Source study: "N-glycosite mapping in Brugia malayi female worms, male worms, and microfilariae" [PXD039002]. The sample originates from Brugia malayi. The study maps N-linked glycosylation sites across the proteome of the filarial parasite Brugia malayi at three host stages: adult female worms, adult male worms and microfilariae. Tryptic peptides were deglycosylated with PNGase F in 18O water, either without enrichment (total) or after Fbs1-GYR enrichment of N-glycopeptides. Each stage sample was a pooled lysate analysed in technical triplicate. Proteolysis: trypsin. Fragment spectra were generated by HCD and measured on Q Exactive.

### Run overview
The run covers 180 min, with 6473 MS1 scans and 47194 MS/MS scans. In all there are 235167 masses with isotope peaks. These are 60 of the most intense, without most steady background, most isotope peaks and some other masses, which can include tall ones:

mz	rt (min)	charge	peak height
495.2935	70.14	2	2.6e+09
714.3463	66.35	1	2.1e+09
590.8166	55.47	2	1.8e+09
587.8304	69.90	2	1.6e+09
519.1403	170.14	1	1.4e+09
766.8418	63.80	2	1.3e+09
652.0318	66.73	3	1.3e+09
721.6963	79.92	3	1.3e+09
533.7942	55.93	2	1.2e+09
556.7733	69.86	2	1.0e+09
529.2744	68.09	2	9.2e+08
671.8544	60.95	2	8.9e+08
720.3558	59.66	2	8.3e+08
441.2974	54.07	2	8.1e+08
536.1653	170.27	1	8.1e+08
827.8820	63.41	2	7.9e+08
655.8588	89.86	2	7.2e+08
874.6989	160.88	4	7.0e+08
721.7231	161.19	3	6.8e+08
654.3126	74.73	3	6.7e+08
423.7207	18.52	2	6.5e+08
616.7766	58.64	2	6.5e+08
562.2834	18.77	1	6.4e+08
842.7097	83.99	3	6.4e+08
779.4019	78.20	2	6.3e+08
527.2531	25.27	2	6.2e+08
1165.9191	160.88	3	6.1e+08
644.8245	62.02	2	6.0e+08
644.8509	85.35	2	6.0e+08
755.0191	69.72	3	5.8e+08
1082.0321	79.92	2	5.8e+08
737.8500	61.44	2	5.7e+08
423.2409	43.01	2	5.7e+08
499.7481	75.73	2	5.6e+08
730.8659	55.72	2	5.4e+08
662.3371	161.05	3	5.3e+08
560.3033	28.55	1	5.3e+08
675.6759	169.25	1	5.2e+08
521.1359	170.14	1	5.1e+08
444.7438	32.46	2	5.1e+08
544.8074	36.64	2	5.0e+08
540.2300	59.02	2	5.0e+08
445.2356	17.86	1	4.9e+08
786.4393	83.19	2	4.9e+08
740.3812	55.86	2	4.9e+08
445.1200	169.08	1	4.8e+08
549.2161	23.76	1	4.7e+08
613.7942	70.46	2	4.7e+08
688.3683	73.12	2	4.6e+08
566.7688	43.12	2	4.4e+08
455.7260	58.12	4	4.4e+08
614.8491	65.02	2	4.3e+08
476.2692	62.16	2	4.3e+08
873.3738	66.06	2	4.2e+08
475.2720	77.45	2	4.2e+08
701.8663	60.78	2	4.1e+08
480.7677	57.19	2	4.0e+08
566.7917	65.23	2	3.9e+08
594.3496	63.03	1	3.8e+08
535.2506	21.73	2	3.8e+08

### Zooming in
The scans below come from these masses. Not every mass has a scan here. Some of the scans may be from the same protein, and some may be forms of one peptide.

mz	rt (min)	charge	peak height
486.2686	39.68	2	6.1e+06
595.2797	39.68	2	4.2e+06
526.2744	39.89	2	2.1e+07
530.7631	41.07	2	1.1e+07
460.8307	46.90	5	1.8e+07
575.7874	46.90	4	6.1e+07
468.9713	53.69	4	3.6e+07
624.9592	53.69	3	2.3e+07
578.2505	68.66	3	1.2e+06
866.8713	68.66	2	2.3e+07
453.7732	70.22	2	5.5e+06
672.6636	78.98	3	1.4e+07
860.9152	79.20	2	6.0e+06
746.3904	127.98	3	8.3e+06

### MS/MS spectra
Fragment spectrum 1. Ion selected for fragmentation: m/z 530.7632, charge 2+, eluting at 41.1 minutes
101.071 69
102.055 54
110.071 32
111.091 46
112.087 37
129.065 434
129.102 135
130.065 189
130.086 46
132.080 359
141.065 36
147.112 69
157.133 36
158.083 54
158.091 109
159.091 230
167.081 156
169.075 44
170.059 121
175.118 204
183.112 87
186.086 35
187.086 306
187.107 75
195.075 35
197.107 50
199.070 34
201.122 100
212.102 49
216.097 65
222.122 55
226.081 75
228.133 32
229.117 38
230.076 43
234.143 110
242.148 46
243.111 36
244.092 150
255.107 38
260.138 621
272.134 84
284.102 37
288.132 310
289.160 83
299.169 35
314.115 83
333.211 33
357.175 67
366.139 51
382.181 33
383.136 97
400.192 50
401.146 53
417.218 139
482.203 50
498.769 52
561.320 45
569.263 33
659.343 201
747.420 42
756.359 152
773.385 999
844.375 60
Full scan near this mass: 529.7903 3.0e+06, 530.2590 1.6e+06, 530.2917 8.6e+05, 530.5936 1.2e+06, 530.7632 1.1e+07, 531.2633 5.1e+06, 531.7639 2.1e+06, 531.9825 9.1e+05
Ions assigned:
175.118 y(1) +R
289.160 y(2) +N
417.218 y(3) +Q
659.343 y(5) +EL
773.385 y(6) +N
288.132 b(2) +TW
158.091 y(1)-NH3
272.134 y(2)-NH3
400.192 y(3)-NH3
756.359 y(6)-NH3
260.138 a(2)
216.097 int(NE-CO)
226.081 int(NE-H2O)
242.148 int(LQ)
244.092 int(NE)
357.175 int(NEL)
101.071 imm(Q)
102.055 imm(E)
112.087 imm(R-NH3)
159.091 imm(W)
Possible peptides:
- TWNELQNR: 0.99

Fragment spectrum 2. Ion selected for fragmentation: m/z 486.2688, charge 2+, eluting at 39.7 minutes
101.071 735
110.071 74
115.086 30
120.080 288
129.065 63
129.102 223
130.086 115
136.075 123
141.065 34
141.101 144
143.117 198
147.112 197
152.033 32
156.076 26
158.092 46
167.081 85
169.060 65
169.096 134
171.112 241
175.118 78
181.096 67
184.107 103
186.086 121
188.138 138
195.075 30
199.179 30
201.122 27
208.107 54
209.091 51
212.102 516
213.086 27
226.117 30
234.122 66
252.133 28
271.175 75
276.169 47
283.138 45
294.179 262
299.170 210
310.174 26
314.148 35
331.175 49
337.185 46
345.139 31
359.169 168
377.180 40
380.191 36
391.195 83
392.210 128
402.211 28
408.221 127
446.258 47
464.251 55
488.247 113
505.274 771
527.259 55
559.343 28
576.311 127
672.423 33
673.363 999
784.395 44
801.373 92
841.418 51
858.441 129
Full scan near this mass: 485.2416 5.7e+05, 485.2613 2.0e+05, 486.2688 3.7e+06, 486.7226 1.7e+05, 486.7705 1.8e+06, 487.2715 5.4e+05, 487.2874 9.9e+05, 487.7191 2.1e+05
Ions assigned:
147.112 y(1) +K
294.179 y(2) +F
408.221 y(3) +N
505.274 y(4) +P
576.311 y(5) +A
673.363 y(6) +P
337.185 y(6)++
858.441 y(8) +GQ
171.112 b(2) +IG
299.170 b(3) +Q
129.102 y(1)-H2O
130.086 y(1)-NH3
276.169 y(2)-H2O
391.195 y(3)-NH3
488.247 y(4)-NH3
784.395 y(7)-NH3
841.418 y(8)-NH3
143.117 a(2)
271.175 a(3)
141.101 int(PA-CO)
158.092 int(GQ-CO)
169.096 int(PA)
184.107 int(PN-CO)
186.086 int(GQ)
212.102 int(PN)
226.117 int(QP)
283.138 int(GQP)
359.169 int(PNF)
380.191 int(PAPN)
527.259 int(PAPNF)
101.071 imm(Q)
120.080 imm(F)
Possible peptides:
- IGQPAPNFK: 0.99

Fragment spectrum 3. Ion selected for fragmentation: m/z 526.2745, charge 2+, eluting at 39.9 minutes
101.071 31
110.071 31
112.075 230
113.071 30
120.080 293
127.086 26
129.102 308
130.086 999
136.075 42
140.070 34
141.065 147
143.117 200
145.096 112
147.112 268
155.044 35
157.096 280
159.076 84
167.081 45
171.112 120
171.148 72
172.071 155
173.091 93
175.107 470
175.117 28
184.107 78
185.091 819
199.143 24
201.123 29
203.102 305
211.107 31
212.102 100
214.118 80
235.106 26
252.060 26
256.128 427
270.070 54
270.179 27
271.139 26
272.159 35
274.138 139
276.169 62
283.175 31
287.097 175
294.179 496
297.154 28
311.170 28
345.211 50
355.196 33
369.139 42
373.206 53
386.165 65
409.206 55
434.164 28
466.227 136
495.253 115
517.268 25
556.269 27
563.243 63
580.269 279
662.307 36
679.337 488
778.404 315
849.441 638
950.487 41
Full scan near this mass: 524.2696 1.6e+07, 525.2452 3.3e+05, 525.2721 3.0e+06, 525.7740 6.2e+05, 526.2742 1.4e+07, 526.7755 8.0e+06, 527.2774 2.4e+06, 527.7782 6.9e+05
Ions assigned:
147.112 y(1) +K
294.179 y(2) +F
409.206 y(3) +D
466.227 y(4) +G
580.269 y(5) +N
679.337 y(6) +V
778.404 y(7) +V
849.441 y(8) +A
950.487 y(9) +T
203.102 b(2) +TT
274.138 b(3) +A
373.206 b(4) +V
129.102 y(1)-H2O
130.086 y(1)-NH3
276.169 y(2)-H2O
563.243 y(5)-NH3
662.307 y(6)-NH3
185.091 b(2)-H2O
256.128 b(3)-H2O
355.196 b(4)-H2O
175.107 a(2)
345.211 a(4)
517.268 parent-H2O++
143.117 int(AV-CO)
145.096 int(TA-CO)
171.112 int(AV)
171.148 int(VV-CO)
172.071 int(NG)
173.091 int(TA)
199.143 int(VV)
214.118 int(VN)
270.179 int(AVV)
271.139 int(VNG)
272.159 int(TAV)
287.097 int(NGD)
386.165 int(VNGD)
434.164 int(NGDF)
120.080 imm(F)
Possible peptides:
- TTAVVNGDFK: 0.99

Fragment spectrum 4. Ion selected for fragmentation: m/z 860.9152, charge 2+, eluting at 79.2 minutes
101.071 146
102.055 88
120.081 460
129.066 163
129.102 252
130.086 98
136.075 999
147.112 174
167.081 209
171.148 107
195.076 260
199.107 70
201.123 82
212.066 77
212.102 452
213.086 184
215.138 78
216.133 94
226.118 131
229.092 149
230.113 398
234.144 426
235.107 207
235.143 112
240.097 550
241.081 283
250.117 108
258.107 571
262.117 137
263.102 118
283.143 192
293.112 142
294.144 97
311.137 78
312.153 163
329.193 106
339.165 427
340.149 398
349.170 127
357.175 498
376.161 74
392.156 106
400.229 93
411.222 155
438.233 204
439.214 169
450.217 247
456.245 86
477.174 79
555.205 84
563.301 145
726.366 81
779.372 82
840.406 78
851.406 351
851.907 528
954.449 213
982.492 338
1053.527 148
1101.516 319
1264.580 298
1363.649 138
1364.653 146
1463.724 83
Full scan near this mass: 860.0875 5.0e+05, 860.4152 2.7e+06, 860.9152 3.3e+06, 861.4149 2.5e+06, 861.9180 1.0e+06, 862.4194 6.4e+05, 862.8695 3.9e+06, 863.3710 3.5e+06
Ions assigned:
147.112 y(1) +K
234.144 y(2) +S
349.170 y(3) +D
450.217 y(4) +T
563.301 y(5) +L
726.366 y(6) +Y
840.406 y(7) +N
954.449 y(8) +N
1101.516 y(9) +F
1264.580 y(10) +Y
1363.649 y(11) +V
258.107 b(2) +QE
357.175 b(3) +V
456.245 b(4) +V
129.102 y(1)-H2O
130.086 y(1)-NH3
216.133 y(2)-H2O
240.097 b(2)-H2O
241.081 b(2)-NH3
339.165 b(3)-H2O
340.149 b(3)-NH3
438.233 b(4)-H2O
439.214 b(4)-NH3
101.071 a(1)
230.113 a(2)
851.406 parent-H2O++
215.138 int(LT)
229.092 int(NN)
262.117 int(FN)
283.143 int(YF-CO)
311.137 int(YF)
376.161 int(FNN)
392.156 int(NNY)
102.055 imm(E)
120.081 imm(F)
136.075 imm(Y)
851.907 parent-H2O++ 13C
1364.653 y(11) 13C
Possible peptides:
- QEVVYFNNYLTDSK via the M+1 peak: 0.90

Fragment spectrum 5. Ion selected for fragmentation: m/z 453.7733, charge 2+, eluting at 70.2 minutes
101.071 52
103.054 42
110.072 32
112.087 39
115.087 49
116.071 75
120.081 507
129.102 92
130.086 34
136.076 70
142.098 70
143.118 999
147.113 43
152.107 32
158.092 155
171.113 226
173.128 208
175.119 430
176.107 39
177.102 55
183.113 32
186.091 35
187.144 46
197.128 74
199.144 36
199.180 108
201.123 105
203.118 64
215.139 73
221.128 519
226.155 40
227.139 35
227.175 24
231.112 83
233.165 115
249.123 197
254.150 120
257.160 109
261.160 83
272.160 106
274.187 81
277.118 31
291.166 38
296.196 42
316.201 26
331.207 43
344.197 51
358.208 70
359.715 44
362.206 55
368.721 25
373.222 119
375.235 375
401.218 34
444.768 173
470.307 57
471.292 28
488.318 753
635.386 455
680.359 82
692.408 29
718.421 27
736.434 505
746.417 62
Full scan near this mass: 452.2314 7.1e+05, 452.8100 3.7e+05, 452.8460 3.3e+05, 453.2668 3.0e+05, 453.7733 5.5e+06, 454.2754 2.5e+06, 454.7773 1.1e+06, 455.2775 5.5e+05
Ions assigned:
175.119 y(1) +R
274.187 y(2) +V
375.235 y(3) +T
488.318 y(4) +L
635.386 y(5) +F
736.434 y(6) +T
368.721 y(6)++
171.113 b(2) +GL
272.160 b(3) +T
158.092 y(1)-NH3
257.160 y(2)-NH3
358.208 y(3)-NH3
470.307 y(4)-H2O
471.292 y(4)-NH3
718.421 y(6)-H2O
359.715 y(6)-H2O++
254.150 b(3)-H2O
401.218 b(4)-H2O
143.118 a(2)
444.768 parent-H2O++
173.128 int(TV-CO)
183.113 int(TV-H2O)
187.144 int(LT-CO)
197.128 int(LT-H2O)
201.123 int(TV)
215.139 int(LT)
221.128 int(TF-CO)
231.112 int(TF-H2O)
233.165 int(FL-CO)
249.123 int(TF)
261.160 int(FL)
344.197 int(LTF-H2O)
362.206 int(LTF)
112.087 imm(R-NH3)
120.081 imm(F)
Possible peptides:
- GLTFLTVR: 0.99

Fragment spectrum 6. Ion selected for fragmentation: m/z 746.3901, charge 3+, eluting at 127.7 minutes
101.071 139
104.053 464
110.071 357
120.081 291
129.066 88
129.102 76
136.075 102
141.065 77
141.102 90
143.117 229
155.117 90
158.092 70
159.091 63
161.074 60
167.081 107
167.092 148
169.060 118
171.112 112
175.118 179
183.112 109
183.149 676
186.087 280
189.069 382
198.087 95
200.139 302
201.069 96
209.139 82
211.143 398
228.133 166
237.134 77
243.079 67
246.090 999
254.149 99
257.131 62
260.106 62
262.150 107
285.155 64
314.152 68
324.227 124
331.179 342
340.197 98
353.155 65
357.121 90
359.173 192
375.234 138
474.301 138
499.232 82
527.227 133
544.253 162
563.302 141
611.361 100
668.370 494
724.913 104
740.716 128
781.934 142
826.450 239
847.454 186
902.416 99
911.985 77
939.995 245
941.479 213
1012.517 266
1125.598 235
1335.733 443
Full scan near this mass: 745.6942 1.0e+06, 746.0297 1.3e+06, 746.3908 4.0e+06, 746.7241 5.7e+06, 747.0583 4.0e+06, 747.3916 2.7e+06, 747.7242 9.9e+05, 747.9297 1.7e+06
Ions assigned:
175.118 y(1) +R
262.150 y(2) +S
375.234 y(3) +I
474.301 y(4) +V
611.361 y(5) +H
826.450 y(7) +TN
941.479 y(8) +D
1012.517 y(9) +A
1125.598 y(10) +L
563.302 y(10)++
1335.733 y(12) +PI
668.370 y(12)++
724.913 y(13)++ +I
781.934 y(14)++ +N
847.454 y(15)++ +M
939.995 y(17)++ +GQ
189.069 b(2) +MG
246.090 b(3) +G
359.173 b(4) +L
544.253 b(6) +GQ
902.416 b(9) +MNI
158.092 y(1)-NH3
527.227 b(6)-NH3
161.074 a(2)
331.179 a(4)
740.716 parent-NH3+++
143.117 int(GL-CO)
171.112 int(GL)
183.149 int(IP-CO)
186.087 int(GQ)
200.139 int(NI-CO)
209.139 int(HV-CO)
211.143 int(IP)
228.133 int(NI)
237.134 int(HV)
260.106 int(QM)
285.155 int(GGLG)
324.227 int(IPI)
353.155 int(TNH)
101.071 imm(Q)
104.053 imm(M)
110.071 imm(H)
Possible peptides:
- MGGLGQMNIPILADTNHVISR: 0.99

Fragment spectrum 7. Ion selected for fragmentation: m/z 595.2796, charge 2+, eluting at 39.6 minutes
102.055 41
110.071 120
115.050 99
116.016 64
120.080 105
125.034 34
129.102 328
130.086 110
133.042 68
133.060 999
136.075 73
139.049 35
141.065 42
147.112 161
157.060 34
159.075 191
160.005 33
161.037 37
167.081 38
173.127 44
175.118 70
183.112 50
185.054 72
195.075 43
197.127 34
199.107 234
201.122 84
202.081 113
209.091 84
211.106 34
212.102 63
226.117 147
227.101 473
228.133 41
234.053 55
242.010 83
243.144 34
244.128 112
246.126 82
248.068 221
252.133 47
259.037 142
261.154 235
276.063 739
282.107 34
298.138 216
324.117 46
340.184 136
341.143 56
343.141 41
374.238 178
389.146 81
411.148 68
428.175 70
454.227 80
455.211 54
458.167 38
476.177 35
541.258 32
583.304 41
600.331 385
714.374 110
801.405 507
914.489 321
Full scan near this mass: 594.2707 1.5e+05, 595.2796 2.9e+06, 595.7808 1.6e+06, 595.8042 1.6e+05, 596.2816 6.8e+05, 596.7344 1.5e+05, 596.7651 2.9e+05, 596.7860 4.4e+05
Ions assigned:
147.112 y(1) +K
261.154 y(2) +N
374.238 y(3) +L
600.331 y(5) +PE
714.374 y(6) +N
801.405 y(7) +S
914.489 y(8) +I
276.063 b(2) +DC[+57.0215]
389.146 b(3) +I
476.177 b(4) +S
129.102 y(1)-H2O
130.086 y(1)-NH3
243.144 y(2)-H2O
244.128 y(2)-NH3
583.304 y(5)-NH3
458.167 b(4)-H2O
248.068 a(2)
340.184 int(PEL)
341.143 int(NPE)
428.175 int(SNPE)
454.227 int(NPEL)
102.055 imm(E)
133.042 imm(C(cam))
Possible peptides:
- DC[+57.0215]ISNPELNK: 0.99

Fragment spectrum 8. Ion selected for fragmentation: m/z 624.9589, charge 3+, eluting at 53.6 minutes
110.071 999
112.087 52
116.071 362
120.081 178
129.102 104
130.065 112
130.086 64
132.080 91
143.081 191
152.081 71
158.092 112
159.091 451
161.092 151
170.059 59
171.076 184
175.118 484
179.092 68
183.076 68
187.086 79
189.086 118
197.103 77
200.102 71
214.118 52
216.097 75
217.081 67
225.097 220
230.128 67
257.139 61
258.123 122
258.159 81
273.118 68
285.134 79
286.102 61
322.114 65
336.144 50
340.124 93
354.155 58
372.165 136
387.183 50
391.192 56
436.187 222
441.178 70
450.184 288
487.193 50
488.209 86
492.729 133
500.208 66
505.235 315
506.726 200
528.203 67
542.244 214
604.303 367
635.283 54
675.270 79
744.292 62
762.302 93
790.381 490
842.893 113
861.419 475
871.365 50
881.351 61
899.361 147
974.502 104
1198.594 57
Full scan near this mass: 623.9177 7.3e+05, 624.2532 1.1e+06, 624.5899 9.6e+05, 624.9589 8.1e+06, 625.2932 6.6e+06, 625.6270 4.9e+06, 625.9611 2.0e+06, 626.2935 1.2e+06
Ions assigned:
175.118 y(1) +R
391.192 y(3) +TD
505.235 y(4) +N
604.303 y(5) +V
790.381 y(6) +W
861.419 y(7) +A
974.502 y(8) +L
1198.594 y(10) +SH
842.893 y(14)++
189.086 b(2) +ST
528.203 b(5) +DSH
675.270 b(6) +F
762.302 b(7) +S
899.361 b(8) +H
450.184 b(8)++
506.726 b(9)++ +L
542.244 b(10)++ +A
635.283 b(11)++ +W
158.092 y(1)-NH3
273.118 y(2)-NH3
488.209 y(4)-NH3
387.183 y(6)-NH3++
171.076 b(2)-H2O
286.102 b(3)-H2O
744.292 b(7)-H2O
881.351 b(8)-H2O
441.178 b(8)-H2O++
161.092 a(2)
500.208 a(5)
871.365 a(8)
197.103 int(SH-CO)
214.118 int(VN)
216.097 int(NT)
217.081 int(TD)
225.097 int(SH)
230.128 int(AW-CO)
257.139 int(HF-CO)
258.123 int(AW)
285.134 int(HF)
322.114 int(DSH-H2O)
340.124 int(DSH)
354.155 int(SHF-H2O)
372.165 int(SHF)
487.193 int(DSHF)
110.071 imm(H)
112.087 imm(R-NH3)
120.081 imm(F)
159.091 imm(W)
Possible peptides:
- STDSHFSHLAWVNTDR: 0.99

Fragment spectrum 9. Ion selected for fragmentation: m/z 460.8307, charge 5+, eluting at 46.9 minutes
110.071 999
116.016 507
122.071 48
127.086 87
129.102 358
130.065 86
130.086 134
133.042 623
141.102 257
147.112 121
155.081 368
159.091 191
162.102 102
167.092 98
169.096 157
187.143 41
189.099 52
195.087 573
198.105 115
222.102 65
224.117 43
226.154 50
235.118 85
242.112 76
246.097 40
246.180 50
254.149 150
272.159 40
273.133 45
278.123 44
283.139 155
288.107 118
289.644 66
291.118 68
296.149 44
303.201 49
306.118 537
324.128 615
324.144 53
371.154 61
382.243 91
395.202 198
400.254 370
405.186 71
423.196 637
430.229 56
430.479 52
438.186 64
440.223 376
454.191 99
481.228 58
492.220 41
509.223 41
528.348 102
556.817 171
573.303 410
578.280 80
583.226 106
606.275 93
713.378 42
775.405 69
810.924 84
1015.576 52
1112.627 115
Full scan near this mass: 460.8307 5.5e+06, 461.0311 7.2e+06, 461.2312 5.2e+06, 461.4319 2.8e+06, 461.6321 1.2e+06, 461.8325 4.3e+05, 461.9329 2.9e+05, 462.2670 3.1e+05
Ions assigned:
147.112 y(1) +K
246.180 y(2) +V
303.201 y(3) +G
400.254 y(4) +P
528.348 y(5) +K
1015.576 y(10)
1112.627 y(11) +P
556.817 y(11)++
775.405 y(14)++ +NWH
810.924 y(15)++ +A
573.303 y(16)+++ +P
195.087 b(2) +HG
324.128 b(3) +E
423.196 b(4) +V
583.226 b(5) +C[+57.0215]
129.102 y(1)-H2O
130.086 y(1)-NH3
382.243 y(4)-H2O
306.118 b(3)-H2O
405.186 b(4)-H2O
167.092 a(2)
395.202 a(4)
127.086 int(PG-CO)
141.102 int(PA-CO)
155.081 int(PG)
169.096 int(PA)
226.154 int(KP)
235.118 int(HP)
242.112 int(PGS)
254.149 int(PGV)
283.139 int(PAN)
296.149 int(WH-CO)
324.144 int(WH)
371.154 int(PGSE)
438.186 int(NWH)
509.223 int(ANWH)
606.275 int(PANWH)
110.071 imm(H)
133.042 imm(C(cam))
159.091 imm(W)
Possible peptides:
- HGEVC[+57.0215]PANWHPGSETIKPGVK: 0.99

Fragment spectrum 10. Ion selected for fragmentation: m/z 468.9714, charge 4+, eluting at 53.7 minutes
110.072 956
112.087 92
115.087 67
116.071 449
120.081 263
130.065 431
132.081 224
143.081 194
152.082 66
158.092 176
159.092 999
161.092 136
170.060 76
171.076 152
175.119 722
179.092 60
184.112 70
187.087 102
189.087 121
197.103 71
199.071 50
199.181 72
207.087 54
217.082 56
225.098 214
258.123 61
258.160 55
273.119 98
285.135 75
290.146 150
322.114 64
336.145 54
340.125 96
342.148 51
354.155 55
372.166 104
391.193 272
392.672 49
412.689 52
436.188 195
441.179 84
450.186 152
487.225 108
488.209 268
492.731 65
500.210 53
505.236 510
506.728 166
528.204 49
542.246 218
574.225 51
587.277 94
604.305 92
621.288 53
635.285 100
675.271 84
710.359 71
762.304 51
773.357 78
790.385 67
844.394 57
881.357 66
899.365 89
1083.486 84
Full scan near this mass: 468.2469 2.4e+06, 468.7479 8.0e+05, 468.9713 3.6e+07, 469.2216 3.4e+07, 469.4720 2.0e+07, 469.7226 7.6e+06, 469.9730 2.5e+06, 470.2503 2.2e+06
Same neutral mass as scan 8, at another charge and at about the same time. The peaks in common include scan 8's b(9)++, b(10)++, b(11)++, y(1), y(3), y(4), y(5) and y(6).
Ions assigned:
175.119 y(1) +R
290.146 y(2) +D
391.193 y(3) +T
505.236 y(4) +N
604.305 y(5) +V
790.385 y(6) +W
189.087 b(2) +ST
528.204 b(5) +DSH
675.271 b(6) +F
762.304 b(7) +S
899.365 b(8) +H
450.186 b(8)++
506.728 b(9)++ +L
1083.486 b(10) +A
542.246 b(10)++
635.285 b(11)++ +W
158.092 y(1)-NH3
273.119 y(2)-NH3
487.225 y(4)-H2O
488.209 y(4)-NH3
587.277 y(5)-NH3
773.357 y(6)-NH3
844.394 y(7)-NH3
171.076 b(2)-H2O
881.357 b(8)-H2O
441.179 b(8)-H2O++
161.092 a(2)
500.210 a(5)
197.103 int(SH-CO)
199.071 int(TD-H2O)
207.087 int(SH-H2O)
217.082 int(TD)
225.098 int(SH)
258.123 int(AW)
285.135 int(HF)
322.114 int(DSH-H2O)
340.125 int(DSH)
354.155 int(SHF-H2O)
372.166 int(SHF)
110.072 imm(H)
112.087 imm(R-NH3)
120.081 imm(F)
159.092 imm(W)
Possible peptides:
- STDSHFSHLAWVNTDR: 0.99

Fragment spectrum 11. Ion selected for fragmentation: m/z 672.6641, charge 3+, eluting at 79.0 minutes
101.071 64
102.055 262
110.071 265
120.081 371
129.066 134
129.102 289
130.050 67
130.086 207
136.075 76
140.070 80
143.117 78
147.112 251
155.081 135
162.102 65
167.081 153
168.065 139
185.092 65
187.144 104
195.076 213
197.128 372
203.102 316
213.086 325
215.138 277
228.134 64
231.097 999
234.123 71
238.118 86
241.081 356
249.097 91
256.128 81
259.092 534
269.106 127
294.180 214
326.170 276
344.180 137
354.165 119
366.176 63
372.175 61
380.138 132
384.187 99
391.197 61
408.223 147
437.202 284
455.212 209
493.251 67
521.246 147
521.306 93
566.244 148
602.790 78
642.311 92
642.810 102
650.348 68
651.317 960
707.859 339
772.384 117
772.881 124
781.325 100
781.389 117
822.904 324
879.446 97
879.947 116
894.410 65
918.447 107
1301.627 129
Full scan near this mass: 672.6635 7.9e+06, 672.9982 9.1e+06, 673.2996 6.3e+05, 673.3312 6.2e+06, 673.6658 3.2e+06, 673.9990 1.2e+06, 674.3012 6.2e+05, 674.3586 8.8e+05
Ions assigned:
147.112 y(1) +K
294.180 y(2) +F
408.223 y(3) +N
521.306 y(4) +I
650.348 y(5) +E
781.389 y(6) +M
391.197 y(6)++
918.447 y(7) +H
602.790 y(10)++ +GTQ
1301.627 y(11) +P
651.317 y(11)++
707.859 y(12)++ +L
772.384 y(13)++ +E
822.904 y(14)++ +T
879.446 y(15)++ +I
259.092 b(2) +EE
372.175 b(3) +I
129.102 y(1)-H2O
130.086 y(1)-NH3
642.311 y(11)-H2O++
241.081 b(2)-H2O
354.165 b(3)-H2O
455.212 b(4)-H2O
102.055 a(1)
231.097 a(2)
344.180 a(3)
155.081 int(PG)
187.144 int(IT-CO)
197.128 int(IT-H2O)
215.138 int(IT)
228.134 int(IN)
238.118 int(PGT-H2O)
256.128 int(PGT)
269.106 int(HM)
384.187 int(PGTQ)
521.246 int(PGTQH)
101.071 imm(Q)
110.071 imm(H)
120.081 imm(F)
642.810 y(11)-H2O++ 13C
772.881 y(13)++ 13C
879.947 y(15)++ 13C
Possible peptides:
- EEITELPGTQHMEINFK: 0.99

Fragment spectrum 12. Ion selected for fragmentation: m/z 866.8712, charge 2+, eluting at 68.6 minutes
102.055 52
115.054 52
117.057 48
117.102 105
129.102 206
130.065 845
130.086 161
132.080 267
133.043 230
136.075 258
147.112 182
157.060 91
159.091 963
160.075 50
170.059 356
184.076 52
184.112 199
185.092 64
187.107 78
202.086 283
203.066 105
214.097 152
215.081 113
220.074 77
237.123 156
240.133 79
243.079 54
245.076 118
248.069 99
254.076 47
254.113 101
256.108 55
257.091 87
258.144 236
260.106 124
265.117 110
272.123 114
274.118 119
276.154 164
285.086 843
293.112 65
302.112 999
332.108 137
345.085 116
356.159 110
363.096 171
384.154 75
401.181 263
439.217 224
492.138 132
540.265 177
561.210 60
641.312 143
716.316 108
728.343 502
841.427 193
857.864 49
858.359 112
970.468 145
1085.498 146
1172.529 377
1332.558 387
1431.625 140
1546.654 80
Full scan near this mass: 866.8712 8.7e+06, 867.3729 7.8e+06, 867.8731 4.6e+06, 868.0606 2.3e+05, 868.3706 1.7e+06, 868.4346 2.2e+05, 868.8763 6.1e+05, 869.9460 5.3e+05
Ions assigned:
147.112 y(1) +K
276.154 y(2) +E
439.217 y(3) +Y
540.265 y(4) +T
641.312 y(5) +T
728.343 y(6) +S
841.427 y(7) +I
970.468 y(8) +E
1085.498 y(9) +D
1172.529 y(10) +S
1332.558 y(11) +C[+57.0215]
1431.625 y(12) +V
716.316 y(12)++
1546.654 y(13) +D
302.112 b(2) +WD
401.181 b(3) +V
561.210 b(4) +C[+57.0215]
129.102 y(1)-H2O
130.086 y(1)-NH3
258.144 y(2)-H2O
274.118 a(2)
857.864 parent-H2O++
858.359 parent-NH3++
203.066 int(SD)
220.074 int(C[+57.0215]S-CO)
237.123 int(TY-CO)
245.076 int(DE)
248.069 int(C[+57.0215]S)
260.106 int(VC[+57.0215])
265.117 int(TY)
293.112 int(YE)
332.108 int(SDE)
345.085 int(C[+57.0215]SD-H2O)
363.096 int(C[+57.0215]SD)
492.138 int(C[+57.0215]SDE)
102.055 imm(E)
133.043 imm(C(cam))
136.075 imm(Y)
159.091 imm(W)
Possible peptides:
- WDVC[+57.0215]SDEISTTYEK: 0.99

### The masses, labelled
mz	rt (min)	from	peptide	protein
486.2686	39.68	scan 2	IGQPAPNFK	tsa-2
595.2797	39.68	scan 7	DC[+57.0215]ISNPELNK	bma-ctsa-1.1
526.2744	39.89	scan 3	TTAVVNGDFK	tsa-2
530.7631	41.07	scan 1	TWNELQNR	bma-ctsa-1.1
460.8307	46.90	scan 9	HGEVC[+57.0215]PANWHPGSETIKPGVK	tsa-2
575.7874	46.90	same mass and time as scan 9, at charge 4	HGEVC[+57.0215]PANWHPGSETIKPGVK	tsa-2
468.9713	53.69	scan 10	STDSHFSHLAWVNTDR	tsa-2
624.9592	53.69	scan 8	STDSHFSHLAWVNTDR	tsa-2
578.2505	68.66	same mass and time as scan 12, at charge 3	WDVC[+57.0215]SDEISTTYEK	bma-ctsa-1.1
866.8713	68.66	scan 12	WDVC[+57.0215]SDEISTTYEK	bma-ctsa-1.1
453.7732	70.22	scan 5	GLTFLTVR	bma-ctsa-1.1
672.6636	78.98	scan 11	EEITELPGTQHMEINFK	bma-ctsa-1.1
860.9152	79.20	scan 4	QEVVYFNNYLTDSK via the M+1 peak	Serrate RNA effector molecule homolog (A0A4E9F7N9)
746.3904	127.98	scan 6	MGGLGQMNIPILADTNHVISR	a variant or close relative of tsa-2

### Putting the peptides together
- Scans 1, 5, 7, 11 and 12: 5 peptides of Carboxypeptidase (bma-ctsa-1.1, A0A0J9XPA0). These scans cover residues 17-33, 220-227, 279-288, 355-368 and 436-443 of its 468 residues.
- Scans 2, 3, 6, 8, 9 and 10: 5 peptides of Peroxiredoxin 2 (tsa-2, Q17172) or of its close relatives.